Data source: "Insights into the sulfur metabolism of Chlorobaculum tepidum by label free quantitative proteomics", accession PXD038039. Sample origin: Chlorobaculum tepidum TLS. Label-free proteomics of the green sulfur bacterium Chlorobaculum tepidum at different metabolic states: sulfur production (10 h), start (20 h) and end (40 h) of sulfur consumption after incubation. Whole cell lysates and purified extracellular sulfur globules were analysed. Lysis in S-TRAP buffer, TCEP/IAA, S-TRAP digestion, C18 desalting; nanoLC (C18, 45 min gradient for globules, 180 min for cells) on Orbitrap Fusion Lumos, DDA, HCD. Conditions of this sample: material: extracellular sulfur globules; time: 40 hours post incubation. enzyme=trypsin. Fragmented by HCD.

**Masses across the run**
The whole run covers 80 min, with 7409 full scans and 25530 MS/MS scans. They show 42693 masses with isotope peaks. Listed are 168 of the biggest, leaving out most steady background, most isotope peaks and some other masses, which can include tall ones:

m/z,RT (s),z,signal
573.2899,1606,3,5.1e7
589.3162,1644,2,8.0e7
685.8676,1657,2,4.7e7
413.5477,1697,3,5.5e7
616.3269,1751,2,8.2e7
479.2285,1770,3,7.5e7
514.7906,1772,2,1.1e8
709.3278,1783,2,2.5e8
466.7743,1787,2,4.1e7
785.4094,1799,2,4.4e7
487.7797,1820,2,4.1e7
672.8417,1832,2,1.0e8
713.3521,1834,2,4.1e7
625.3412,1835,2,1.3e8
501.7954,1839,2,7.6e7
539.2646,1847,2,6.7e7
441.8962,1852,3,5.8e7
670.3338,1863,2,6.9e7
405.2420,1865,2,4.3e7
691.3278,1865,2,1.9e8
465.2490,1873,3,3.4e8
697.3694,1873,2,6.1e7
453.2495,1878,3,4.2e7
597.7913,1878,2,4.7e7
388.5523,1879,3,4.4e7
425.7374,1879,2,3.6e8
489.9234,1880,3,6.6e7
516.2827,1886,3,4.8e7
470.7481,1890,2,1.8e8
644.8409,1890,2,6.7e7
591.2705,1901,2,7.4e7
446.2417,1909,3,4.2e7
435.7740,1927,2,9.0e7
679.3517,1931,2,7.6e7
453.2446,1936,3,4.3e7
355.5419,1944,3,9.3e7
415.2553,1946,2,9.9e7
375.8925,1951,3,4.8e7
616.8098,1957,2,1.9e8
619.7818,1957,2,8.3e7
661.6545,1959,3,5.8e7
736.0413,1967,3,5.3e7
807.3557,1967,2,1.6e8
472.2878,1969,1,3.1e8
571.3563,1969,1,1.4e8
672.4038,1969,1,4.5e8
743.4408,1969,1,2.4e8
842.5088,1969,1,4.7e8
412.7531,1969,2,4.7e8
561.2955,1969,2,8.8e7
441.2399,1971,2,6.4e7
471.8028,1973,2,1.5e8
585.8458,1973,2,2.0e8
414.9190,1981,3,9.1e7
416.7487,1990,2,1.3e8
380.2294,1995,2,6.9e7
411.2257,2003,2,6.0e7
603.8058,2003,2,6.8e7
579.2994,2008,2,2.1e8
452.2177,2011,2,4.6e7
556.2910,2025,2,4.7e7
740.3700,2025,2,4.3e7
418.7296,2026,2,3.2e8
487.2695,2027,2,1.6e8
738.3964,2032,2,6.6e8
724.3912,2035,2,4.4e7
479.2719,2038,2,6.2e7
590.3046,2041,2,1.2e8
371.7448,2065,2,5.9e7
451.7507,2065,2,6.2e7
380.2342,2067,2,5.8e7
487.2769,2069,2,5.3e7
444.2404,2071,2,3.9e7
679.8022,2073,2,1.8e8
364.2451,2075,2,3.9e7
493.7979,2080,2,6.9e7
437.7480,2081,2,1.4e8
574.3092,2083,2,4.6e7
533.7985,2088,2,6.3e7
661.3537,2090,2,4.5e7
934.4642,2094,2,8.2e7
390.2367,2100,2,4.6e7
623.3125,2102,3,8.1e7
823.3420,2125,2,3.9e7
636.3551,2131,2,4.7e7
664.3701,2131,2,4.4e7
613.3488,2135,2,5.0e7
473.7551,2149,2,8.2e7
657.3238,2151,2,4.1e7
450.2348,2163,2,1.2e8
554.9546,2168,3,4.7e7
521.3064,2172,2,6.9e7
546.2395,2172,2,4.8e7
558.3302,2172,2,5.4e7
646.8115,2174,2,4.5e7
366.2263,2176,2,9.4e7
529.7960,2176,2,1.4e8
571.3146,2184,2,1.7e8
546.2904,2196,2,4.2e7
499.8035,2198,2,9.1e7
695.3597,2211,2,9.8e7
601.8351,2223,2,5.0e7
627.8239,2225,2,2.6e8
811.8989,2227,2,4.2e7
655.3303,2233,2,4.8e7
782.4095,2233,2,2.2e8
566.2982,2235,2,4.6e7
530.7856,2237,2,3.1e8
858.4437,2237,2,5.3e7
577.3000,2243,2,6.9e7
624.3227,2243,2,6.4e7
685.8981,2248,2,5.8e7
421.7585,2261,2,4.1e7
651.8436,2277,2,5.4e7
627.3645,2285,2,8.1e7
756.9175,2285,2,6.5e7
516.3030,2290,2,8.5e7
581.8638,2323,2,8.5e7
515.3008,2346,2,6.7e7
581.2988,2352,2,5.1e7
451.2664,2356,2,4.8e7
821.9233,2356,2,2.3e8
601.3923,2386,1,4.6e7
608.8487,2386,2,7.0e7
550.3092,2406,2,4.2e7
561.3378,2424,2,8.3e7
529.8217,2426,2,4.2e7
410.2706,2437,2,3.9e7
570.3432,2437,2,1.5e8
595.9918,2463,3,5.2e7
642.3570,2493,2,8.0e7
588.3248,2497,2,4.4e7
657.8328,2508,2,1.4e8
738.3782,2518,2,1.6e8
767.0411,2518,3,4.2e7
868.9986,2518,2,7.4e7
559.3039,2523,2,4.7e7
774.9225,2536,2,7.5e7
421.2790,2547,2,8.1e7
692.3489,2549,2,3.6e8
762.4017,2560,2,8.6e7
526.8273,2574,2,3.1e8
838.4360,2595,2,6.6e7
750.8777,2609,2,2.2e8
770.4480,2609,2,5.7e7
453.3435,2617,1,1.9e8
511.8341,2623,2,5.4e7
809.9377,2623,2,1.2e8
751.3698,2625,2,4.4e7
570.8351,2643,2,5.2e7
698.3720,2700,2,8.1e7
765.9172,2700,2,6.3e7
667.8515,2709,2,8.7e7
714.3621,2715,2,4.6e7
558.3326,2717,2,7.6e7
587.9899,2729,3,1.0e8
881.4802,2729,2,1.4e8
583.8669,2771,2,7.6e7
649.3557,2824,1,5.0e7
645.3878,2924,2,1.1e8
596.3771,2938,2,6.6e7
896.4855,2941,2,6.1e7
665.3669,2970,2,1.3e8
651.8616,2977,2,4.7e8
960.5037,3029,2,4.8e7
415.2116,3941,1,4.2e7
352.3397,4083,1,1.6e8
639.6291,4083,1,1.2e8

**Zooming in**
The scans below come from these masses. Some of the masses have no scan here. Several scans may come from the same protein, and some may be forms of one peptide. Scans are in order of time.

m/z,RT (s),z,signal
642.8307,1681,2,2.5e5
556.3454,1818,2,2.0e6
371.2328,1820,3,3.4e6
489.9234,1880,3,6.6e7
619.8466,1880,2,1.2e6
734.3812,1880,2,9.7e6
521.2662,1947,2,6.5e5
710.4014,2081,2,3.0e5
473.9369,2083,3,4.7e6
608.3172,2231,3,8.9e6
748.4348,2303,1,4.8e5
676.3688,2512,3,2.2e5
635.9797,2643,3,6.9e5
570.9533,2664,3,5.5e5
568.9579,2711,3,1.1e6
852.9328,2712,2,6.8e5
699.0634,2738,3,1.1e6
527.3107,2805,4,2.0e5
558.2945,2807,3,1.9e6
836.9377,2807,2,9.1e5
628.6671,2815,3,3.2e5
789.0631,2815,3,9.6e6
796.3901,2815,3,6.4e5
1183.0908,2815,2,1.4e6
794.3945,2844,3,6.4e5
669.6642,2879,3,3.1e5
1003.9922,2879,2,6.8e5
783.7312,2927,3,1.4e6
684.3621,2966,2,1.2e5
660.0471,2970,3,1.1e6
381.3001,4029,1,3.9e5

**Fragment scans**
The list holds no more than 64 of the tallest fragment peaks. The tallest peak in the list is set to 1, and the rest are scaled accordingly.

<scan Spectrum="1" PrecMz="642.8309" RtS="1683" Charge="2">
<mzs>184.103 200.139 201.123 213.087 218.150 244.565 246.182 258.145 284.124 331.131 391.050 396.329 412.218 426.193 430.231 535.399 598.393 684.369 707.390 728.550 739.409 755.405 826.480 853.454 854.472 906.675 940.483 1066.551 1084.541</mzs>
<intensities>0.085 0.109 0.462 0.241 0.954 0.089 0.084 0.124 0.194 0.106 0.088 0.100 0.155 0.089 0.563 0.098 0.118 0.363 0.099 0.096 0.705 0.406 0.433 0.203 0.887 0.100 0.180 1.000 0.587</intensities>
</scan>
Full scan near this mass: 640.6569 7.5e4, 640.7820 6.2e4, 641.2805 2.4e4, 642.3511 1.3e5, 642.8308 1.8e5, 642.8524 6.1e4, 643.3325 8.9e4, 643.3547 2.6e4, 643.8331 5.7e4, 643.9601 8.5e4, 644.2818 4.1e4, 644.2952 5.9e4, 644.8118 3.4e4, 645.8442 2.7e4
Top candidate: no confident match

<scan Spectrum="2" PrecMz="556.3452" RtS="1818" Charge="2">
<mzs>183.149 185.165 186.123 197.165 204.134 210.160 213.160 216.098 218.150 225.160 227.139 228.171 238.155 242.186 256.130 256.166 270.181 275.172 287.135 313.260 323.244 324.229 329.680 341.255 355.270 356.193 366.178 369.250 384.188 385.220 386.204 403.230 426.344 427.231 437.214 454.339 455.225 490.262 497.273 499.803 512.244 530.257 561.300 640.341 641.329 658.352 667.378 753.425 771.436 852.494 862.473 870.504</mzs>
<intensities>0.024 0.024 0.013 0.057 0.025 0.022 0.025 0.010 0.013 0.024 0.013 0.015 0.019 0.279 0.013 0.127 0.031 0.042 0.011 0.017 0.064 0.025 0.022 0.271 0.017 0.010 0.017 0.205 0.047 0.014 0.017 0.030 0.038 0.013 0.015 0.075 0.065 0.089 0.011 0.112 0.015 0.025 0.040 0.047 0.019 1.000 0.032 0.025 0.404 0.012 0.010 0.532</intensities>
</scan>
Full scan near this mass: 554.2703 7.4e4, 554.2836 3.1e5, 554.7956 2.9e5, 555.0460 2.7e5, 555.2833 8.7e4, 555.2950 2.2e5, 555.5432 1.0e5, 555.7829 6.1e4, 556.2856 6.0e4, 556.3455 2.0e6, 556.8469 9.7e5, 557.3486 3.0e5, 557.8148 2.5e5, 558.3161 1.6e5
Top candidate: LKVLPASQAGK
Certainty: 0.99
Alternative assignments: none
From: Carboxyl-terminal protease (prc, Q8KDJ6)
Assigned peaks:
* 185.165 = int VL-CO
* 186.123 = y2-H2O
* 204.134 = y2
* 213.160 = int VL
* 216.098 = int SQ
* 225.160 = b2-NH3
* 228.171 = int KV
* 242.186 = b2
* 256.130 = int PAS
* 275.172 = y3
* 287.135 = int ASQ
* 313.260 = a3
* 323.244 = b3-H2O
* 324.229 = b3-NH3
* 329.680 = y7²⁺
* 341.255 = b3
* 384.188 = int PASQ
* 385.220 = y4-H2O
* 386.204 = y4-NH3
* 403.230 = y4
* 426.344 = a4
* 454.339 = b4
* 455.225 = int PASQA
* 490.262 = y5
* 499.803 = y10²⁺
* 512.244 = int PASQAG
* 561.300 = y6
* 640.341 = y7-H2O
* 641.329 = y7-NH3
* 658.352 = y7
* 753.425 = y8-H2O
* 771.436 = y8
* 852.494 = y9-H2O
* 870.504 = y9

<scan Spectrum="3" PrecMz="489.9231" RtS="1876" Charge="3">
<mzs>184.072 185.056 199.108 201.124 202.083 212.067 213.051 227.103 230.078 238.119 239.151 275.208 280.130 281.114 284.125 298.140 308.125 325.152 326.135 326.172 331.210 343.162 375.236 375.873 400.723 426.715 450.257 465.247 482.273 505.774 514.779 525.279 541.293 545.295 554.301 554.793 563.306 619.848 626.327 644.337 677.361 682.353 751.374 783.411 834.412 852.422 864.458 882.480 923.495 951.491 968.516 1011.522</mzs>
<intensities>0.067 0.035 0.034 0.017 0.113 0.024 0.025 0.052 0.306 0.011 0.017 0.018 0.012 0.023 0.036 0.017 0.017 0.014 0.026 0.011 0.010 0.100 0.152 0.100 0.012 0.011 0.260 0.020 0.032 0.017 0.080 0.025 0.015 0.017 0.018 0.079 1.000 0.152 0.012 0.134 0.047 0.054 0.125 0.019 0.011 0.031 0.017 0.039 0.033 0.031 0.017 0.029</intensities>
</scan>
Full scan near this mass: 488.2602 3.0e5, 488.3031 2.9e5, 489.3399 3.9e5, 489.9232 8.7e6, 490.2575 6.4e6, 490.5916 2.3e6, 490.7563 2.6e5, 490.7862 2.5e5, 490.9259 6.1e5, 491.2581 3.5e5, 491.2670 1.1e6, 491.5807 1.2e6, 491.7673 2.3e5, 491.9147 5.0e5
Top candidate: NDIPEVRPGDTVR
Certainty: 0.99
Alternative assignments: none
From: Large ribosomal subunit protein bL19 (rplS, Q8KD91)
Assigned peaks:
* 199.108 = int PE-CO
* 201.124 = int TV
* 202.083 = a2
* 212.067 = b2-H2O
* 213.051 = b2-NH3
* 227.103 = int PE
* 230.078 = b2
* 325.152 = b3-H2O
* 326.135 = b3-NH3
* 326.172 = int DIP
* 343.162 = b3
* 375.236 = y3
* 375.873 = y10³⁺
* 400.723 = y7²⁺
* 450.257 = y8²⁺
* 482.273 = int PEVR
* 505.774 = y9-H2O²⁺
* 514.779 = y9²⁺
* 554.301 = y10-H2O²⁺
* 554.793 = y10-NH3²⁺
* 563.306 = y10²⁺
* 619.848 = y11²⁺
* 626.327 = y6-H2O
* 644.337 = y6
* 677.361 = y12²⁺
* 783.411 = y7-NH3
* 882.480 = y8-NH3
* 1011.522 = y9-NH3

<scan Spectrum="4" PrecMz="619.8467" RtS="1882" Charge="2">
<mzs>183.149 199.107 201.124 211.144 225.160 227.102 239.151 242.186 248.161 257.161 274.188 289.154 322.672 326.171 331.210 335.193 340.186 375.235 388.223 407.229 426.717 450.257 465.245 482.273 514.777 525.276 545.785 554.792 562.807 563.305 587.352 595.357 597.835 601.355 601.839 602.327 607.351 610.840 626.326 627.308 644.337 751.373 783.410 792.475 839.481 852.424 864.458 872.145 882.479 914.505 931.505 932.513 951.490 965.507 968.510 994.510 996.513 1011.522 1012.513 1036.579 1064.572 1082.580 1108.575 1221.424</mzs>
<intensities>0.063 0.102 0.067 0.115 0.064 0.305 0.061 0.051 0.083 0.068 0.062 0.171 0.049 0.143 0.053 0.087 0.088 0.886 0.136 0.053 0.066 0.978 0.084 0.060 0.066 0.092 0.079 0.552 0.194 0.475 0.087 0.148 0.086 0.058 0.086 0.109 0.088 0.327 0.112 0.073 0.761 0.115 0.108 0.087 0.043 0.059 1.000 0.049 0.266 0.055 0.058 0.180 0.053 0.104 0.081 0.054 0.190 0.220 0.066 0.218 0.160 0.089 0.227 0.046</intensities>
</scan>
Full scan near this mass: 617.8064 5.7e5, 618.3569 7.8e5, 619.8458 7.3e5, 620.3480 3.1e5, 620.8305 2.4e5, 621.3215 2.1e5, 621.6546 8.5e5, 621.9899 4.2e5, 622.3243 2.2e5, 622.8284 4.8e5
Relative to scan 3, this peptide measures about 229.07 Da lighter. The two peak together, so the shorter may have broken off the longer in the ion source. Recurring here: scan 3's y3, y6, y8²⁺, y9²⁺ and y10²⁺.
Top candidate: IPEVRPGDTVR
Certainty: 0.99
Alternative assignments: none
From: Large ribosomal subunit protein bL19 (rplS, Q8KD91)
Assigned peaks:
* 183.149 = a2
* 199.107 = int PE-CO
* 201.124 = int TV
* 211.144 = b2
* 227.102 = int PE
* 257.161 = y2-NH3
* 274.188 = y2
* 322.672 = y6²⁺
* 326.171 = int PEV
* 340.186 = b3
* 375.235 = y3
* 450.257 = y8²⁺
* 482.273 = int PEVR
* 514.777 = y9²⁺
* 554.792 = y10-NH3²⁺
* 563.305 = y10²⁺
* 595.357 = b5
* 610.840 = prec-H2O²⁺
* 626.326 = y6-H2O
* 627.308 = y6-NH3
* 644.337 = y6
* 783.410 = y7-NH3
* 864.458 = b8
* 882.479 = y8-NH3
* 965.507 = b9
* 1011.522 = y9-NH3
* 1036.579 = a10
* 1064.572 = b10
* 1108.575 = y10-NH3

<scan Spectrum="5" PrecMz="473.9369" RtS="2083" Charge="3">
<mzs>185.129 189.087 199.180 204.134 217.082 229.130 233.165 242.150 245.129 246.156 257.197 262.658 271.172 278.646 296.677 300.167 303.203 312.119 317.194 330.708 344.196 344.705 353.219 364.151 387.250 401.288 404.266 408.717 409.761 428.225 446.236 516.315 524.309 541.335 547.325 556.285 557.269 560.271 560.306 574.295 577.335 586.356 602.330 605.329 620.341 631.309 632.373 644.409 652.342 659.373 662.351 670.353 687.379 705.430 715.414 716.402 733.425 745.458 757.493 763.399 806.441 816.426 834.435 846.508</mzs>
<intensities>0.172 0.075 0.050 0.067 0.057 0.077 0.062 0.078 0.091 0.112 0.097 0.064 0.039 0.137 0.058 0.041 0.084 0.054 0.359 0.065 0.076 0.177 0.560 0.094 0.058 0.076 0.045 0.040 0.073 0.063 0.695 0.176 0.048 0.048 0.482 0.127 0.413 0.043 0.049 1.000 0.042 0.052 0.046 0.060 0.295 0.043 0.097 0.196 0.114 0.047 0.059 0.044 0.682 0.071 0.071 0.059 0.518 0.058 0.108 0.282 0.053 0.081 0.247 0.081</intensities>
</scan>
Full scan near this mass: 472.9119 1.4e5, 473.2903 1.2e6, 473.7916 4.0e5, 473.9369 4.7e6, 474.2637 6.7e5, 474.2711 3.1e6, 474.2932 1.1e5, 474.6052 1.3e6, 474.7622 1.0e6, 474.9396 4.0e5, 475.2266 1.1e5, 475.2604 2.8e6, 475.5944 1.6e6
Top candidate: KKTDFILQEAAR
Certainty: 0.99
Alternative assignments: none
From: Carboxyl-terminal protease (prc, Q8KDJ6)
Assigned peaks:
* 189.087 = int TD-CO
* 217.082 = int TD
* 229.130 = y2-NH3
* 242.150 = int LQ
* 246.156 = y2
* 257.197 = b2
* 278.646 = y5-H2O²⁺
* 300.167 = y3-NH3
* 317.194 = y3
* 344.196 = y6²⁺
* 364.151 = int TDF
* 428.225 = y4-H2O
* 446.236 = y4
* 556.285 = y5-H2O
* 557.269 = y5-NH3
* 574.295 = y5
* 602.330 = b5-H2O
* 620.341 = b5
* 670.353 = y6-NH3
* 687.379 = y6
* 705.430 = a6
* 715.414 = b6-H2O
* 716.402 = b6-NH3
* 733.425 = b6
* 846.508 = b7
Likely co-fragmented peptide: IATDPFVGK, charge 2, m/z 474.26; its peaks: b2 185.129, y2 204.134, y3 303.203, y5 547.325, y6 662.351, y7 763.399, y8 834.435

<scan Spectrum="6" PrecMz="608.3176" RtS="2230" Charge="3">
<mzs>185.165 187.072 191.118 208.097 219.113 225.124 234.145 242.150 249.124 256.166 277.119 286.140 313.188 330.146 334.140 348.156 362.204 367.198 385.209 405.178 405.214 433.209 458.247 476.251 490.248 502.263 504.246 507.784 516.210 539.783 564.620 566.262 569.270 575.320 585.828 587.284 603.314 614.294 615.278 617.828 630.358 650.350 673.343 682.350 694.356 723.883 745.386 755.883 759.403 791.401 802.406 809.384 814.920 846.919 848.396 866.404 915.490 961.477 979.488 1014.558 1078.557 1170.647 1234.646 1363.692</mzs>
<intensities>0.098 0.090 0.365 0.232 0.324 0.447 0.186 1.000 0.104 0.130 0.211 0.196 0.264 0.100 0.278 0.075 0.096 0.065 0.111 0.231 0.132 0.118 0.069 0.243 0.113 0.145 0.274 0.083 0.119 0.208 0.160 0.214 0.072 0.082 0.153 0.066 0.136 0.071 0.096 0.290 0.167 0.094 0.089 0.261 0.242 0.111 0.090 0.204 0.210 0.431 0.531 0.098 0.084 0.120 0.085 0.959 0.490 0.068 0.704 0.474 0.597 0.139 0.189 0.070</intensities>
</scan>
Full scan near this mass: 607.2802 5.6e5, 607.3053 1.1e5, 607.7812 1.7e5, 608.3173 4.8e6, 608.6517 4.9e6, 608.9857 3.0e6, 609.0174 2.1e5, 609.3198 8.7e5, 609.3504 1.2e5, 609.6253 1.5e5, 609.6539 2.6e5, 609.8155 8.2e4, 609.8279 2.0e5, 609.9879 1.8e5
Top candidate: LQAFEGVVIGDKGM[Oxidation]GASK
Certainty: 0.99
Alternative assignments: none
From: Large ribosomal subunit protein bL19 (rplS, Q8KD91)
Assigned peaks:
* 187.072 = int EG
* 191.118 = int AF-CO
* 219.113 = int AF
* 225.124 = b2-NH3
* 234.145 = y2
* 242.150 = b2
* 249.124 = int FE-CO
* 256.166 = int GVV
* 277.119 = int FE
* 286.140 = int EGV
* 313.188 = b3
* 330.146 = int AFE-H2O
* 334.140 = int FEG
* 348.156 = int AFE
* 362.204 = y4
* 385.209 = int EGVV
* 405.178 = int AFEG
* 433.209 = int FEGV
* 458.247 = y10-CH4SO²⁺
* 490.248 = y10²⁺
* 502.263 = y6-CH4SO
* 507.784 = y11-CH4SO²⁺
* 539.783 = y11²⁺
* 566.262 = y6
* 585.828 = y13-CH4SO²⁺
* 617.828 = y13²⁺
* 630.358 = y7-CH4SO
* 650.350 = y14-CH4SO²⁺
* 673.343 = y14-H2O²⁺
* 682.350 = y14²⁺
* 694.356 = y7
* 723.883 = y15-CH4SO²⁺
* 745.386 = b7
* 755.883 = y15²⁺
* 759.403 = y16-CH4SO²⁺
* 791.401 = y16²⁺
* 802.406 = y9-CH4SO
* 809.384 = y8
* 846.919 = y17-NH3²⁺
* 848.396 = y9-H2O
* 866.404 = y9
* 915.490 = y10-CH4SO
* 961.477 = y10-H2O
* 979.488 = y10
* 1014.558 = b10
* 1078.557 = y11
* 1170.647 = y13-CH4SO
* 1234.646 = y13
* 1363.692 = y14

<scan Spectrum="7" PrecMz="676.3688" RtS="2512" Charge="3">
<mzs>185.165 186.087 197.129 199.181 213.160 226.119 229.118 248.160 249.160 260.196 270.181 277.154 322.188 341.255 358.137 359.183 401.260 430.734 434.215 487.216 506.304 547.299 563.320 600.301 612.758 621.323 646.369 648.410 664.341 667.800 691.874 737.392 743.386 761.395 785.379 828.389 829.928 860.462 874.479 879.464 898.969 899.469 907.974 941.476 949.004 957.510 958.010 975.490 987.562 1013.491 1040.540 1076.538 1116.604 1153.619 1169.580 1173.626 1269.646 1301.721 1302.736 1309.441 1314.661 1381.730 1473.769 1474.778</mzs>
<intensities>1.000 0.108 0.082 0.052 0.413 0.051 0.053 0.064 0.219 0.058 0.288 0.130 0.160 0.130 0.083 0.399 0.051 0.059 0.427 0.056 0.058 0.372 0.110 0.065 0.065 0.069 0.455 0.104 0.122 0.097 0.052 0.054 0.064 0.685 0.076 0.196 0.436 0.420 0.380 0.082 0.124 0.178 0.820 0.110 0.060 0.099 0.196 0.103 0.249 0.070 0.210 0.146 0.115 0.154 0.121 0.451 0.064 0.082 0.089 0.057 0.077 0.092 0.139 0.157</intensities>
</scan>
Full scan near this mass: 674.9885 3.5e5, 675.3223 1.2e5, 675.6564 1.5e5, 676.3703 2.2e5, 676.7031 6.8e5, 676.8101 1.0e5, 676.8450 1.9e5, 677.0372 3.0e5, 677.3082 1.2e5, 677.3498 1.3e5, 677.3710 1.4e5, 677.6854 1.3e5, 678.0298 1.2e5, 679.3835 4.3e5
Top candidate: IVGVGQGDKGEIIDVIGW[Oxidation]R
Certainty: 0.70
Alternative assignments: another sequence or form - 0.30
From: Carboxyl-terminal protease (prc, Q8KDJ6), if the peptide is right
Assigned peaks:
* 185.165 = a2
* 186.087 = int GQ
* 213.160 = b2
* 229.118 = int ID
* 270.181 = b3
* 358.137 = int GQGD
* 359.183 = y2-H2O
* 434.215 = y3
* 547.299 = y4
* 646.369 = y5
* 737.392 = y13²⁺
* 743.386 = y6-H2O
* 761.395 = y6
* 829.928 = y15²⁺
* 874.479 = y7
* 879.464 = y16²⁺
* 898.969 = y17-H2O²⁺
* 899.469 = y17-NH3²⁺
* 907.974 = y17²⁺
* 949.004 = y18-NH3²⁺
* 957.510 = y18²⁺
* 958.010 = y18²⁺ M+1
* 987.562 = y8
* 1040.540 = b11
* 1116.604 = y9
* 1153.619 = b12
* 1173.626 = y10
* 1301.721 = y11
* 1381.730 = b14
* 1473.769 = y13
* 1474.778 = y13 M+1

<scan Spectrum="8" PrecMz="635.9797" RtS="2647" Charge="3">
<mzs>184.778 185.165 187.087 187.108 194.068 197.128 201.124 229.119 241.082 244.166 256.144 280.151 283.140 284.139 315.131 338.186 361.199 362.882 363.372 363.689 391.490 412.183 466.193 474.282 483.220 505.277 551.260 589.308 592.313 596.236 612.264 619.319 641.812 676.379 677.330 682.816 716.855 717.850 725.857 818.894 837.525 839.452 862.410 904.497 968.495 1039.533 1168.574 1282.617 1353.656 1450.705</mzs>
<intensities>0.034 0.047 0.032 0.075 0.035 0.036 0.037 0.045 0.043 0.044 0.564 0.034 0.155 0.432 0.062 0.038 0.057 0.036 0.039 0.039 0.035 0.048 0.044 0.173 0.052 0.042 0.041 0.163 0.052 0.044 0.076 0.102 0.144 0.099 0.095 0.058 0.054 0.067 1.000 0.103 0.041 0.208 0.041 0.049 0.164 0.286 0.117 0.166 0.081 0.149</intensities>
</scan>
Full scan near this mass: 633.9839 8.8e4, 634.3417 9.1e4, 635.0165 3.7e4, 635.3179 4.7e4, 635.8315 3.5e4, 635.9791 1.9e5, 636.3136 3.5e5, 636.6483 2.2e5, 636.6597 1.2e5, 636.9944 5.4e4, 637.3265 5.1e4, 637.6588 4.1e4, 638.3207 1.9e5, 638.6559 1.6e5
Top candidate: TAPWPANEAELHDLWR
Certainty: 0.99
Alternative assignments: none
From: Carboxyl-terminal protease (prc, Q8KDJ6)
Assigned peaks:
* 201.124 = int DL-CO
* 229.119 = int DL
* 256.144 = int PW-CO
* 283.140 = int PAN
* 284.139 = int PW
* 315.131 = int ANE
* 361.199 = y2
* 363.689 = y5²⁺
* 412.183 = int PANE
* 474.282 = y3
* 483.220 = int PANEA
* 589.308 = y4
* 612.264 = int PANEAE
* 641.812 = y10²⁺
* 677.330 = y11²⁺
* 716.855 = y12-H2O²⁺
* 725.857 = y12²⁺
* 818.894 = y13²⁺
* 839.452 = y6
* 968.495 = y7
* 1039.533 = y8
* 1168.574 = y9
* 1282.617 = y10
* 1353.656 = y11
* 1450.705 = y12

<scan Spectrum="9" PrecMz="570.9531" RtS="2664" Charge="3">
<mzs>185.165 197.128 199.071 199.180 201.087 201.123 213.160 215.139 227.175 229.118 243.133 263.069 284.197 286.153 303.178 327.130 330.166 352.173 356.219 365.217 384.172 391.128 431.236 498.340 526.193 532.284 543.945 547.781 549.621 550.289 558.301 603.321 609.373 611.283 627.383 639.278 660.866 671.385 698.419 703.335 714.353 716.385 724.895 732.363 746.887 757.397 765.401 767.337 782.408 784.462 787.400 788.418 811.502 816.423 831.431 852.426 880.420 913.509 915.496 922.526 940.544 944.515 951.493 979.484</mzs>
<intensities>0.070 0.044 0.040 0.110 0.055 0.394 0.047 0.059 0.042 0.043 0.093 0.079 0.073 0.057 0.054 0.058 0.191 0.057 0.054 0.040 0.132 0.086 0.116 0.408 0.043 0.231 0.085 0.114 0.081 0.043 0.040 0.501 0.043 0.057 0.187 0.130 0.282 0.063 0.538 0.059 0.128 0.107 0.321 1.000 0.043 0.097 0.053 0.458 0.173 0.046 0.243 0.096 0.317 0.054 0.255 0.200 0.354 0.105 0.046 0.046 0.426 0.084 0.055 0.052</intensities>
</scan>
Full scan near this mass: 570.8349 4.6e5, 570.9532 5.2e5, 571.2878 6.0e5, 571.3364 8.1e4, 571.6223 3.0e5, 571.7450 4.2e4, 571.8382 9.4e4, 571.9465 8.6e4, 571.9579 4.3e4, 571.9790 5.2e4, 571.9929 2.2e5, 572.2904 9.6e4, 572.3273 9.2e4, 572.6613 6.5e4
Top candidate: not identified

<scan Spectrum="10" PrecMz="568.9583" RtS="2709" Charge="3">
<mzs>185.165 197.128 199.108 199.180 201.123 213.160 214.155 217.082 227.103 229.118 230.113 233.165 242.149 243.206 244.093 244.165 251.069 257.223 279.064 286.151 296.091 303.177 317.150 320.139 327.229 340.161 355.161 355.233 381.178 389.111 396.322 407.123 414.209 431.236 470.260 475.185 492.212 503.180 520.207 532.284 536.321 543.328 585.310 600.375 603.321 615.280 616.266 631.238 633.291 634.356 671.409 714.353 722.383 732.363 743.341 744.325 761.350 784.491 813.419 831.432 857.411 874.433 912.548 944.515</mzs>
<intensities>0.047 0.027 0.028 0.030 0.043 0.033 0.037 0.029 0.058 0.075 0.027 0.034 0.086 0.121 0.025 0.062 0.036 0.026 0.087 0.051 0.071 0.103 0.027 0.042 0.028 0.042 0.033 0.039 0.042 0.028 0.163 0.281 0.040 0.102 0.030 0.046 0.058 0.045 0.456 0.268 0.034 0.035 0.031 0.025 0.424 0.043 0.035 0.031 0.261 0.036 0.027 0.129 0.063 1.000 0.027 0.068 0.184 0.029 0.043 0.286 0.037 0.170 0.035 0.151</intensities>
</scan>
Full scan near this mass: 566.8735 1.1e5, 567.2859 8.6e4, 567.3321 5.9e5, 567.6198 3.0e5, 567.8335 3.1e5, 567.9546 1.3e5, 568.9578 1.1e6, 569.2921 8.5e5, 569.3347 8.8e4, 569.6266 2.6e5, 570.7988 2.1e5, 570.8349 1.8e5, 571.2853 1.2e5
Top candidate: M[Dioxidation]DQLIQLVEATQQR
Certainty: 0.90
Alternative assignments: none
From: Large ribosomal subunit protein bL19 (rplS, Q8KD91)
Assigned peaks:
* 185.165 = int LV-CO
* 201.123 = int VE-CO
* 213.160 = int LV
* 214.155 = int QL-CO
* 229.118 = int VE
* 230.113 = int TQ
* 242.149 = int QL
* 244.093 = int DQ
* 251.069 = a2
* 279.064 = b2
* 286.151 = y2-NH3
* 303.177 = y2
* 355.233 = int QLI
* 389.111 = b3-H2O
* 407.123 = b3
* 414.209 = y3-NH3
* 431.236 = y3
* 470.260 = int DQLI
* 492.212 = a4
* 503.180 = b4-NH3
* 520.207 = b4
* 532.284 = y4
* 585.310 = y5-H2O
* 603.321 = y5
* 615.280 = b5-H2O
* 616.266 = b5-NH3
* 633.291 = b5
* 714.353 = y6-H2O
* 732.363 = y6
* 743.341 = b6-H2O
* 744.325 = b6-NH3
* 761.350 = b6
* 813.419 = y7-H2O
* 831.432 = y7
* 857.411 = b7-NH3
* 874.433 = b7
* 944.515 = y8

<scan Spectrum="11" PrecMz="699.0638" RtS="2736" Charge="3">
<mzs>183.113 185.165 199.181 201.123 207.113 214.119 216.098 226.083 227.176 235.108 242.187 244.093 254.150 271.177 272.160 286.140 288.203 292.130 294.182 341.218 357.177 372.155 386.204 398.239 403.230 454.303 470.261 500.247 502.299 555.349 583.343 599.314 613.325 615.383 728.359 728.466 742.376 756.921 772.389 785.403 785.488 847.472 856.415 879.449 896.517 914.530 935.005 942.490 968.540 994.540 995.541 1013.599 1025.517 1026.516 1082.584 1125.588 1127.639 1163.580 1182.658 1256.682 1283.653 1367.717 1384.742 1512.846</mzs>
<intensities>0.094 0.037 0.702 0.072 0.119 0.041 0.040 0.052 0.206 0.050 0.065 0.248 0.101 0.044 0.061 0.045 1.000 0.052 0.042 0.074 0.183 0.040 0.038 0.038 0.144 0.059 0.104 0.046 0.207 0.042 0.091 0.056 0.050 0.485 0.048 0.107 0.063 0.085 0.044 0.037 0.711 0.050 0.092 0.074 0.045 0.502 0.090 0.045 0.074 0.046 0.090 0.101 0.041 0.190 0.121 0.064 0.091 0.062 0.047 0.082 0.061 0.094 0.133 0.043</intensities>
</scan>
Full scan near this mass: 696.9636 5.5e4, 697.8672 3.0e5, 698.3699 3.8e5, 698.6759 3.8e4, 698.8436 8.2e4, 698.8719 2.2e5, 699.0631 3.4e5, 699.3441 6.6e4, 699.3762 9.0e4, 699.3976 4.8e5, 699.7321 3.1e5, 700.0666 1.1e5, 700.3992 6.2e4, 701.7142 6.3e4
Top candidate: IINELKQENVEGIIVDLR
Certainty: 0.99
Alternative assignments: none
From: Carboxyl-terminal protease (prc, Q8KDJ6)
Assigned peaks:
* 199.181 = a2
* 214.119 = int NV
* 216.098 = int NE-CO
* 226.083 = int NE-H2O
* 227.176 = b2
* 242.187 = int LK
* 244.093 = int NE
* 271.177 = y2-NH3
* 286.140 = int VEG
* 288.203 = y2
* 341.218 = b3
* 357.177 = int INE
* 386.204 = y3-NH3
* 403.230 = y3
* 470.261 = b4
* 500.247 = int KQEN
* 502.299 = y4
* 555.349 = a5
* 583.343 = b5
* 615.383 = y5
* 728.466 = y6
* 756.921 = y13²⁺
* 785.488 = y7
* 896.517 = y8-H2O
* 914.530 = y8
* 935.005 = y16²⁺
* 968.540 = b8
* 1013.599 = y9
* 1082.584 = b9
* 1127.639 = y10
* 1256.682 = y11
* 1367.717 = b12
* 1384.742 = y12
* 1512.846 = y13

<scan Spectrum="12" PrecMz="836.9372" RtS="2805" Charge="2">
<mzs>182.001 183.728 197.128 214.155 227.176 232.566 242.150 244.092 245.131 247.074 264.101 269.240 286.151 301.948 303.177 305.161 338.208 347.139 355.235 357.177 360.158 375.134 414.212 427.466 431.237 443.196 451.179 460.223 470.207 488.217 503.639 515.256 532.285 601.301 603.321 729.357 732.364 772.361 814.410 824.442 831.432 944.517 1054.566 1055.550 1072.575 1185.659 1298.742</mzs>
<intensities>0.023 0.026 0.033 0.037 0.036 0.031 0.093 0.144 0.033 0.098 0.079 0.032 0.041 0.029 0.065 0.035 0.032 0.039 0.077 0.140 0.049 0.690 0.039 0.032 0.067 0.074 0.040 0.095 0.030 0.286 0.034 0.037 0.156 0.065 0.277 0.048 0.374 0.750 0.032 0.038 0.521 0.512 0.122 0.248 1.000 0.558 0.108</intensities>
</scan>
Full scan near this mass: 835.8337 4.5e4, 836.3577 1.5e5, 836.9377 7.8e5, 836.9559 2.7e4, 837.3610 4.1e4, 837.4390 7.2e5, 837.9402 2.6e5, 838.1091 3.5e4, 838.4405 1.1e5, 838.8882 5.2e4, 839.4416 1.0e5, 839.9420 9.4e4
Against scan 10, the neutral mass is about 31.99 Da lighter. Recurring here: scan 10's y2, y3, y4, y5, y6, y7 and y8. Shifted by that mass: scan 10's b2 to 247.074, b3 to 375.134, b4 to 488.217, b5 to 601.301, b6 to 729.357.
Top candidate: MDQLIQLVEATQQR
Certainty: 0.99
Alternative assignments: none
From: Large ribosomal subunit protein bL19 (rplS, Q8KD91)
Assigned peaks:
* 214.155 = int QL-CO
* 227.176 = int LI
* 242.150 = int QL
* 244.092 = int DQ
* 247.074 = b2
* 286.151 = y2-NH3
* 303.177 = y2
* 347.139 = a3
* 355.235 = int QLI
* 357.177 = int DQL
* 375.134 = b3
* 414.212 = y3-NH3
* 431.237 = y3
* 460.223 = a4
* 470.207 = b4-H2O
* 488.217 = b4
* 515.256 = y4-NH3
* 532.285 = y4
* 601.301 = b5
* 603.321 = y5
* 729.357 = b6
* 732.364 = y6
* 814.410 = y7-NH3
* 831.432 = y7
* 944.517 = y8
* 1054.566 = y9-H2O
* 1055.550 = y9-NH3
* 1072.575 = y9
* 1185.659 = y10
* 1298.742 = y11

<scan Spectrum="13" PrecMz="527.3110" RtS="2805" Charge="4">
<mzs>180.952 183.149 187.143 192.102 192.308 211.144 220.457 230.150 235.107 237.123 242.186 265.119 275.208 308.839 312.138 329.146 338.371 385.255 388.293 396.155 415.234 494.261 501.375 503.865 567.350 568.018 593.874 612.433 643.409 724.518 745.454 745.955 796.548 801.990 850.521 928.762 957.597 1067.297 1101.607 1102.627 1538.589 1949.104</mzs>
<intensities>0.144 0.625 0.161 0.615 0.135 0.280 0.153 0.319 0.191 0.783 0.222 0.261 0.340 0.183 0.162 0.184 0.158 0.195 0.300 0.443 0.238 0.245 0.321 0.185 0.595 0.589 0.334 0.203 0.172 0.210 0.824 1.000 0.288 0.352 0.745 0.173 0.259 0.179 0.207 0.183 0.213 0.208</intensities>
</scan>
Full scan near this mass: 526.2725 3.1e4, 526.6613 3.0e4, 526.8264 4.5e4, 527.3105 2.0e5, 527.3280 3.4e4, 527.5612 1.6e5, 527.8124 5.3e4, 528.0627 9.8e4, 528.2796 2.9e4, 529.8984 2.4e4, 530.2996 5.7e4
Top candidate: AAYTPLGFVTKEDIVLLKK
Certainty: 0.99
Alternative assignments: none
From: Carboxyl-terminal protease (prc, Q8KDJ6)
Assigned peaks:
* 275.208 = y2
* 388.293 = y3
* 415.234 = int PLGF
* 501.375 = y4
* 567.350 = y15³⁺
* 593.874 = y10²⁺
* 643.409 = y11²⁺
* 745.454 = y13²⁺
* 745.955 = y13²⁺ M+1
* 801.990 = y14²⁺
* 850.521 = y15²⁺
* 957.597 = y8

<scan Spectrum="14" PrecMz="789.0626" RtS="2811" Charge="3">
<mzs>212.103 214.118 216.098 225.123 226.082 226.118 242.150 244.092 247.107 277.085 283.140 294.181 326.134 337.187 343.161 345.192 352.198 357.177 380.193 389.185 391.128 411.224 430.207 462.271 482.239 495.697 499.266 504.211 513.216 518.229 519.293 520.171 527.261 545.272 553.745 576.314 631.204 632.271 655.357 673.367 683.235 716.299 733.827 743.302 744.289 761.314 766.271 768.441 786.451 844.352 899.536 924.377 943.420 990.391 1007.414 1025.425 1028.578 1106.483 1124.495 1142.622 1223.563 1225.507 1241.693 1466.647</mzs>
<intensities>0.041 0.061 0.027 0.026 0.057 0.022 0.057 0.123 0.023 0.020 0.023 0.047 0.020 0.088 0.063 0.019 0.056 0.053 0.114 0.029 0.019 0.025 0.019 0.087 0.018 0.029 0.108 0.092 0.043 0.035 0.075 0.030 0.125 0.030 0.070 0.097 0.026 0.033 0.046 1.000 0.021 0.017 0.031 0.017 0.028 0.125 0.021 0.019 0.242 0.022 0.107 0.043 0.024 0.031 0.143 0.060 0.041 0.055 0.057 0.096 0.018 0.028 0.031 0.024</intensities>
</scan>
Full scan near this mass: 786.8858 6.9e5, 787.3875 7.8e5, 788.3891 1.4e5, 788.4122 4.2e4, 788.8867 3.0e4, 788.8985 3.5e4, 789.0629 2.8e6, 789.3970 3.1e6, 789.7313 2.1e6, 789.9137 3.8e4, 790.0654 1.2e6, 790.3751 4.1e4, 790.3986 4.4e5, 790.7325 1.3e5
Top candidate: LQM[Oxidation]ENEYTVVNEIIPGGPAFK
Certainty: 0.99
Alternative assignments: none
From: Carboxyl-terminal protease (prc, Q8KDJ6)
Assigned peaks:
* 212.103 = int PGG
* 214.118 = int VN
* 216.098 = int EN-CO
* 225.123 = b2-NH3
* 226.082 = int EN-H2O
* 226.118 = int GPA
* 242.150 = b2
* 244.092 = int EN
* 277.085 = int M[Oxidation]E
* 283.140 = int GGPA
* 294.181 = y2
* 337.187 = y7²⁺
* 343.161 = int VNE
* 357.177 = int NEI
* 380.193 = int PGGPA
* 389.185 = b3
* 391.128 = int M[Oxidation]EN
* 462.271 = y4
* 518.229 = b4
* 519.293 = y5
* 520.171 = int M[Oxidation]ENE
* 527.261 = int PGGPAF
* 576.314 = y6
* 632.271 = b5
* 673.367 = y7
* 743.302 = b6-H2O
* 744.289 = b6-NH3
* 761.314 = b6
* 786.451 = y8
* 899.536 = y9
* 924.377 = b7
* 1007.414 = b8-H2O
* 1025.425 = b8
* 1028.578 = y10
* 1106.483 = b9-H2O
* 1124.495 = b9
* 1142.622 = y11
* 1223.563 = b10
* 1241.693 = y12
* 1466.647 = b12

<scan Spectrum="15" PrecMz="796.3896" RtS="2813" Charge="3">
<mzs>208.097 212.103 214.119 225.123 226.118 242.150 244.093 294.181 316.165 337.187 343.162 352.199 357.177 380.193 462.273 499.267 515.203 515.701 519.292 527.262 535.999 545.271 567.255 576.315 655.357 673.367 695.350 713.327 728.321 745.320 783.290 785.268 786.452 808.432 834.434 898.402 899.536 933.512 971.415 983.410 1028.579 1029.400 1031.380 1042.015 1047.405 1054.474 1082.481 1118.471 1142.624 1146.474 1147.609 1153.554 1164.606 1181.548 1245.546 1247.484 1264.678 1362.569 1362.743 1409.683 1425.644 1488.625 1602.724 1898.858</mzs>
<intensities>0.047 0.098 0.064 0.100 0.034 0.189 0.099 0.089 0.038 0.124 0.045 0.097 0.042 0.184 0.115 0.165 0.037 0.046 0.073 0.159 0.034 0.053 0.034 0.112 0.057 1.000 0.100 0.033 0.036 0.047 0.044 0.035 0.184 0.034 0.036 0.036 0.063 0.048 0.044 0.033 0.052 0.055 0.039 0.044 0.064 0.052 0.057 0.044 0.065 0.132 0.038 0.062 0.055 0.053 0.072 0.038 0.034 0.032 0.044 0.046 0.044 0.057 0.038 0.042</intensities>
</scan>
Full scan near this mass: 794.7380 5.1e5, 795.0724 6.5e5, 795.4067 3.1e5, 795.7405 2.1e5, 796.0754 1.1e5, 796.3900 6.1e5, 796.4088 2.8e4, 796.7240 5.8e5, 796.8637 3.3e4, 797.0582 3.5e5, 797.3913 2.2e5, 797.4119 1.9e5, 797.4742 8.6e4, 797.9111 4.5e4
Compared with scan 14, the neutral mass is about 21.98 Da heavier. Recurring here: that scan's y5, y6, y7, y7²⁺, y8, y9, y10 and y11. Shifted by that mass: that scan's b6 to 783.290, b8 to 1047.405, b9 to 1146.474, b10 to 1245.546, b12 to 1488.625.
Top candidate: LQM[Oxidation]ENEYTVVNEIIPGGPAFK with a sodium ion in place of a proton (+21.982 Da) (unlocalised)
Certainty: 0.90
Alternative assignments: none
From: Carboxyl-terminal protease (prc, Q8KDJ6)
Assigned peaks:
* 212.103 = int PGG
* 214.119 = int VN
* 225.123 = b2-NH3
* 226.118 = int GPA
* 242.150 = b2
* 244.093 = int NE
* 294.181 = y2
* 316.165 = int PAF
* 337.187 = y7²⁺
* 343.162 = int VNE
* 357.177 = int NEI
* 380.193 = int PGGPA
* 462.273 = y4
* 519.292 = y5
* 527.262 = int PGGPAF
* 576.315 = y6
* 673.367 = y7
* 783.290 = b6
* 786.452 = y8
* 899.536 = y9
* 983.410 = b8-CH4SO
* 1028.579 = y10
* 1029.400 = b8-H2O
* 1047.405 = b8
* 1082.481 = b9-CH4SO
* 1142.624 = y11
* 1146.474 = b9
* 1181.548 = b10-CH4SO
* 1245.546 = b10
* 1488.625 = b12

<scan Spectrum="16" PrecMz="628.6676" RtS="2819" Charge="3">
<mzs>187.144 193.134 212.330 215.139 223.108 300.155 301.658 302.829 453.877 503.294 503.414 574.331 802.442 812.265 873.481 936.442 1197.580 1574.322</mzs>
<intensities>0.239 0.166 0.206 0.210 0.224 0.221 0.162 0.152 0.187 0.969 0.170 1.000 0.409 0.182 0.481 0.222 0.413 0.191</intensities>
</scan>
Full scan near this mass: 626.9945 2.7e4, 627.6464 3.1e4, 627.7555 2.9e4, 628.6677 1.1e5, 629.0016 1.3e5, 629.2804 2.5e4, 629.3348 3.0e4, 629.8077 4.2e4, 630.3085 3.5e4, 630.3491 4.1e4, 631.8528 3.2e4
Top candidate: DKLYQSYLADLATLNR
Certainty: 0.90
Alternative assignments: none
From: Carboxyl-terminal protease (prc, Q8KDJ6)
Assigned peaks:
* 187.144 = int TL-CO
* 215.139 = int TL
* 300.155 = int LAD
* 503.294 = y4
* 574.331 = y5
* 802.442 = y7
* 873.481 = y8
* 1197.580 = b10

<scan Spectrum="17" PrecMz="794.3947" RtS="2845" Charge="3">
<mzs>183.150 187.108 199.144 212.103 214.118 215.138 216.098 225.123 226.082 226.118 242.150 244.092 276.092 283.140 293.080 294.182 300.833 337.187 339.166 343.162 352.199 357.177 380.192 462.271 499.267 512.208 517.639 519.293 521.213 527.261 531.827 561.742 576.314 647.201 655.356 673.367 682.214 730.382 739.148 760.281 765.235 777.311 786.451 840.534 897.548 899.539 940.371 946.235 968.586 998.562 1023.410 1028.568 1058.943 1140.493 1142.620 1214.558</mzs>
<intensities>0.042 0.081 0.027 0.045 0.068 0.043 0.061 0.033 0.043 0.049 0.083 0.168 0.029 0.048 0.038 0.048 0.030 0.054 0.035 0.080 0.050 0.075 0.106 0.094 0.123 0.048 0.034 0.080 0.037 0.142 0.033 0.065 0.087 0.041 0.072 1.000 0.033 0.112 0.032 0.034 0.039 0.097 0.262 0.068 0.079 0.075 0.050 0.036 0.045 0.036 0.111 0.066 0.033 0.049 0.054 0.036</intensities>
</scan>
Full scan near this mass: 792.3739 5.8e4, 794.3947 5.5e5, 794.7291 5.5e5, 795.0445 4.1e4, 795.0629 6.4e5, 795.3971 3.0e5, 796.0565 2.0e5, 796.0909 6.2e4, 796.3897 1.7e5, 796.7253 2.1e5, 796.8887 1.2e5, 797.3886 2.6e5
Compared with scan 14, this peptide measures about 16.00 Da heavier. Recurring here: scan 14's y5, y6, y7, y7²⁺, y8, y9, y10 and y11. Shifted by that mass: that scan's b6 to 777.311, b7 to 940.371, b9 to 1140.493.
Top candidate: LQM[Dioxidation]ENEYTVVNEIIPGGPAFK
Certainty: 0.85
Alternative assignments: another sequence or form - 0.15
From: Carboxyl-terminal protease (prc, Q8KDJ6)
Assigned peaks:
* 199.144 = int VV
* 212.103 = int PGG
* 214.118 = int VN
* 216.098 = int EN-CO
* 225.123 = b2-NH3
* 226.082 = int EN-H2O
* 226.118 = int GPA
* 242.150 = b2
* 244.092 = int EN
* 283.140 = int GGPA
* 293.080 = int M[Dioxidation]E
* 294.182 = y2
* 337.187 = y7²⁺
* 339.166 = int NEI-H2O
* 343.162 = int VNE
* 357.177 = int NEI
* 380.192 = int PGGPA
* 462.271 = y4
* 519.293 = y5
* 527.261 = int PGGPAF
* 576.314 = y6
* 673.367 = y7
* 760.281 = b6-NH3
* 777.311 = b6
* 786.451 = y8
* 899.539 = y9
* 940.371 = b7
* 1023.410 = b8-H2O
* 1028.568 = y10
* 1140.493 = b9
* 1142.620 = y11

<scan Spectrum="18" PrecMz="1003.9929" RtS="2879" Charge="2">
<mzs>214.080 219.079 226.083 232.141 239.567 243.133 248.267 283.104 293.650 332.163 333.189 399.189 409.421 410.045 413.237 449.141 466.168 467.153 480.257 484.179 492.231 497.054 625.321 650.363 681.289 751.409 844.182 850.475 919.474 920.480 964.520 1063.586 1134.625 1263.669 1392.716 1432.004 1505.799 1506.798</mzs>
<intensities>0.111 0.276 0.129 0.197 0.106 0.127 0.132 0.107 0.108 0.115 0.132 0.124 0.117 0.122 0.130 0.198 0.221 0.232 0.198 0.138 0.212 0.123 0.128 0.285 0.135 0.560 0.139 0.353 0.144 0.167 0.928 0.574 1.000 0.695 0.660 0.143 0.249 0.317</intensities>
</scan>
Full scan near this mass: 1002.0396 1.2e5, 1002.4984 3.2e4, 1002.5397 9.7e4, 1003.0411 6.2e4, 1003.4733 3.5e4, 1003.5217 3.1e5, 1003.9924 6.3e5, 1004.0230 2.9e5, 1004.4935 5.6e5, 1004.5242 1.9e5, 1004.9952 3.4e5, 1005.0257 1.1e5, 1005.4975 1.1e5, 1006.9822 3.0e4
Top candidate: ENGGGSLEEAVNVTGLFTGR
Certainty: 0.99
Alternative assignments: none
From: Carboxyl-terminal protease (prc, Q8KDJ6)
Assigned peaks:
* 226.083 = b2-H2O
* 232.141 = y2
* 243.133 = int LE
* 283.104 = b3-H2O
* 333.189 = y3
* 480.257 = y4
* 484.179 = b6-H2O
* 650.363 = y6
* 751.409 = y7
* 850.475 = y8
* 964.520 = y9
* 1063.586 = y10
* 1134.625 = y11
* 1263.669 = y12
* 1392.716 = y13
* 1505.799 = y14
* 1506.798 = y14 M+1

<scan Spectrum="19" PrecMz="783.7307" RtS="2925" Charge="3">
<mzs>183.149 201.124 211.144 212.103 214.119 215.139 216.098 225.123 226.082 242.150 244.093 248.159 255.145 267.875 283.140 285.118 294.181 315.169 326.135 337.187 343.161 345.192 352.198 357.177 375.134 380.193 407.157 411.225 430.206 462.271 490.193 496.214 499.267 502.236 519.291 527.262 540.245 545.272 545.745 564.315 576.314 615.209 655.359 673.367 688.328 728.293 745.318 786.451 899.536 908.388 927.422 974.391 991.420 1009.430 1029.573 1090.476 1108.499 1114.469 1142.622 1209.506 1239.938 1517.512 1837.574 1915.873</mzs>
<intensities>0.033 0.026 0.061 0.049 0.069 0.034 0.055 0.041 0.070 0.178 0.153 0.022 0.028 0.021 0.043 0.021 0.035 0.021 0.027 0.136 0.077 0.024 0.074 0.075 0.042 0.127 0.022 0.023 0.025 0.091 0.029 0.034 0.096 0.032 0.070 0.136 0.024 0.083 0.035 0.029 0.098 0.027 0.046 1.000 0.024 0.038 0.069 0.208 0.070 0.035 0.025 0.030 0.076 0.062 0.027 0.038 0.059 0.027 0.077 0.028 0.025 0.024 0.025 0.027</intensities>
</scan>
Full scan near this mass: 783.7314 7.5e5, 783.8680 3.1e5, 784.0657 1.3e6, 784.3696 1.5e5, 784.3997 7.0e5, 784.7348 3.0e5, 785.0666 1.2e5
Compared with scan 14, the neutral mass is about 16.00 Da lighter. Recurring here: that scan's y4, y5, y6, y7, y7²⁺, y8, y9 and y11. Moved by the same mass: scan 14's b4 to 502.236, b6 to 745.318, b7 to 908.388, b8 to 1009.430, b9 to 1108.499.
Top candidate: LQMENEYTVVNEIIPGGPAFK
Certainty: 0.99
Alternative assignments: none
From: Carboxyl-terminal protease (prc, Q8KDJ6)
Assigned peaks:
* 183.149 = int IP-CO
* 201.124 = int TV
* 211.144 = int IP
* 212.103 = int PGG
* 214.119 = int VN
* 216.098 = int EN-CO
* 225.123 = b2-NH3
* 226.082 = int EN-H2O
* 242.150 = b2
* 244.093 = int EN
* 283.140 = int GGPA
* 294.181 = y2
* 337.187 = y7²⁺
* 343.161 = int VNE
* 345.192 = a3
* 357.177 = int NEI
* 375.134 = int MEN
* 380.193 = int PGGPA
* 407.157 = int NEY
* 462.271 = y4
* 502.236 = b4
* 519.291 = y5
* 527.262 = int PGGPAF
* 576.314 = y6
* 673.367 = y7
* 728.293 = b6-NH3
* 745.318 = b6
* 786.451 = y8
* 899.536 = y9
* 908.388 = b7
* 991.420 = b8-H2O
* 1009.430 = b8
* 1108.499 = b9
* 1142.622 = y11

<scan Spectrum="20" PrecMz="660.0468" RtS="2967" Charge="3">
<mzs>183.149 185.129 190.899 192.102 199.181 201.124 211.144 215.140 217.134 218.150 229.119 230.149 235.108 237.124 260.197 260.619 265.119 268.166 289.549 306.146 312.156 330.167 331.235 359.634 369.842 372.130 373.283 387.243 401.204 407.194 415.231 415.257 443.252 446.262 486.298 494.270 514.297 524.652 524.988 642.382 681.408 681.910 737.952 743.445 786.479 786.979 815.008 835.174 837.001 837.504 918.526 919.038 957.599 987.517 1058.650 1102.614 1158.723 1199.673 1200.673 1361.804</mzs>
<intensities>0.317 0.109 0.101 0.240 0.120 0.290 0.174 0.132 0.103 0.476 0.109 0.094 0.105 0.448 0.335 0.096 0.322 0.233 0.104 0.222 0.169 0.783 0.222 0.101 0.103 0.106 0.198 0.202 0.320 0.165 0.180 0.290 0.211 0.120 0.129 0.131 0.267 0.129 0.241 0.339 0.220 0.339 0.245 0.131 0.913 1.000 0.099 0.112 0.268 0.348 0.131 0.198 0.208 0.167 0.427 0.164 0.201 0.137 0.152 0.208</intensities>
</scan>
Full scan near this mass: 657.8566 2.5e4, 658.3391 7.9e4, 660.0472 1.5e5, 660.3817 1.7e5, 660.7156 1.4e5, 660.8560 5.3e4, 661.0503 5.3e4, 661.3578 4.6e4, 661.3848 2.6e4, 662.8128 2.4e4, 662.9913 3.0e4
Against scan 13, the neutral mass is about 128.10 Da lighter. Moved by the same mass, divided by the ion's charge: that scan's y3 to 260.197 (y2 here), y4 to 373.283 (y3 here), y13²⁺ to 681.408 (y12²⁺ here), y14²⁺ to 737.952 (y13²⁺ here), y15²⁺ to 786.479 (y14²⁺ here).
Top candidate: AAYTPLGFVTKEDIVLLK
Certainty: 0.99
Alternative assignments: none
From: Carboxyl-terminal protease (prc, Q8KDJ6)
Assigned peaks:
* 260.197 = y2
* 268.166 = int PLG
* 306.146 = b3
* 373.283 = y3
* 407.194 = b4
* 415.257 = y7²⁺
* 681.408 = y12²⁺
* 681.910 = y12²⁺ M+1
* 737.952 = y13²⁺
* 786.479 = y14²⁺
* 786.979 = y14²⁺ M+1
* 837.001 = y15²⁺
* 837.504 = y15²⁺ M+1
* 918.526 = y16²⁺
* 957.599 = y8
* 1058.650 = y9
* 1361.804 = y12

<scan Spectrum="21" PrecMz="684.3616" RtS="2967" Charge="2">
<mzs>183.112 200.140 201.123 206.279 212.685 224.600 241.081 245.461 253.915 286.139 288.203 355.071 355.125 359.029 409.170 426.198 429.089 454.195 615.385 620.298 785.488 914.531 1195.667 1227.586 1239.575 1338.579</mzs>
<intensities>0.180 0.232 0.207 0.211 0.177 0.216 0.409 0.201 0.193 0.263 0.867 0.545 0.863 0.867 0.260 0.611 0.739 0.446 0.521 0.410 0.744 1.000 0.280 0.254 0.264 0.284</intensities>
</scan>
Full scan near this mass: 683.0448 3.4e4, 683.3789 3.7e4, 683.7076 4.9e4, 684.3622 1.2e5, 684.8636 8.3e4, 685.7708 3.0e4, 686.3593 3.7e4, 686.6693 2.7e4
Against scan 11, this peptide measures about 727.46 Da lighter. The peaks in common include that scan's y2, y5, y7 and y8. Moved by the same mass: scan 11's b8 to 241.081 (b2 here), b9 to 355.125 (b3 here).
Top candidate: [Gln->pyro-Glu]-QENVEGIIVDLR
Certainty: 0.99
Alternative assignments: none
From: Carboxyl-terminal protease (prc, Q8KDJ6)
Assigned peaks:
* 241.081 = b2
* 286.139 = int VEG
* 288.203 = y2
* 355.125 = b3
* 426.198 = a4
* 454.195 = b4
* 615.385 = y5
* 785.488 = y7
* 914.531 = y8

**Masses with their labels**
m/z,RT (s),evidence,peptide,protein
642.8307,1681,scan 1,unlabelled,-
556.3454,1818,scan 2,LKVLPASQAGK,prc
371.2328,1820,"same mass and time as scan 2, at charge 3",LKVLPASQAGK,prc
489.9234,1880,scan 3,NDIPEVRPGDTVR,rplS
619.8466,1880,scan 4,IPEVRPGDTVR,rplS
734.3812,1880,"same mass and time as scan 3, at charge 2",NDIPEVRPGDTVR,rplS
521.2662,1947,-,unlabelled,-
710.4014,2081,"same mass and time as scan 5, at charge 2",KKTDFILQEAAR,prc
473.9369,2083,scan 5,KKTDFILQEAAR,prc
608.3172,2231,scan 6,LQAFEGVVIGDKGM[Oxidation]GASK,rplS
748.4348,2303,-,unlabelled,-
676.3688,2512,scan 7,IVGVGQGDKGEIIDVIGW[Oxidation]R (uncertain),"prc, if the peptide is right"
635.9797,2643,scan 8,TAPWPANEAELHDLWR,prc
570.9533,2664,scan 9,unlabelled,-
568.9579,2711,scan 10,M[Dioxidation]DQLIQLVEATQQR,rplS
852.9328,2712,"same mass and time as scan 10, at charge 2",M[Dioxidation]DQLIQLVEATQQR,rplS
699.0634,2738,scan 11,IINELKQENVEGIIVDLR,prc
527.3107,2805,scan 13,AAYTPLGFVTKEDIVLLKK,prc
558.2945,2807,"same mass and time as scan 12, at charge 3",MDQLIQLVEATQQR,rplS
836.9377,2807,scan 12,MDQLIQLVEATQQR,rplS
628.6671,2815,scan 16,DKLYQSYLADLATLNR,prc
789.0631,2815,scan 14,LQM[Oxidation]ENEYTVVNEIIPGGPAFK,prc
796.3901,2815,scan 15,"LQM[Oxidation]ENEYTVVNEIIPGGPAFK, carrying a sodium ion in place of a proton (+21.982 Da) at an undetermined site",prc
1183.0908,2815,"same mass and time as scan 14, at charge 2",LQM[Oxidation]ENEYTVVNEIIPGGPAFK,prc
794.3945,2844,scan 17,LQM[Dioxidation]ENEYTVVNEIIPGGPAFK,prc
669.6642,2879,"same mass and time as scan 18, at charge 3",ENGGGSLEEAVNVTGLFTGR,prc
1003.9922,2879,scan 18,ENGGGSLEEAVNVTGLFTGR,prc
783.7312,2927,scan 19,LQMENEYTVVNEIIPGGPAFK,prc
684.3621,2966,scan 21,[Gln->pyro-Glu]-QENVEGIIVDLR,prc
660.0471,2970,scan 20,AAYTPLGFVTKEDIVLLK,prc
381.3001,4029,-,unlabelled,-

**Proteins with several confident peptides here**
- Scans 2, 5, 8, 11, 13, 14, 15, 16, 17, 18, 19, 20 and 21: 10 peptides of Carboxyl-terminal protease (prc, Q8KDJ6). These scans cover residues 133-148, 233-253, 299-309, 373-410, 551-569, 578-593 and 632-643 of its 675 residues. Scan 7 may belong here too.
- Scans 3, 4, 6, 10 and 12: 4 peptides of Large ribosomal subunit protein bL19 (rplS, Q8KD91). These scans cover residues 1-27 and 40-57 of its 121 residues.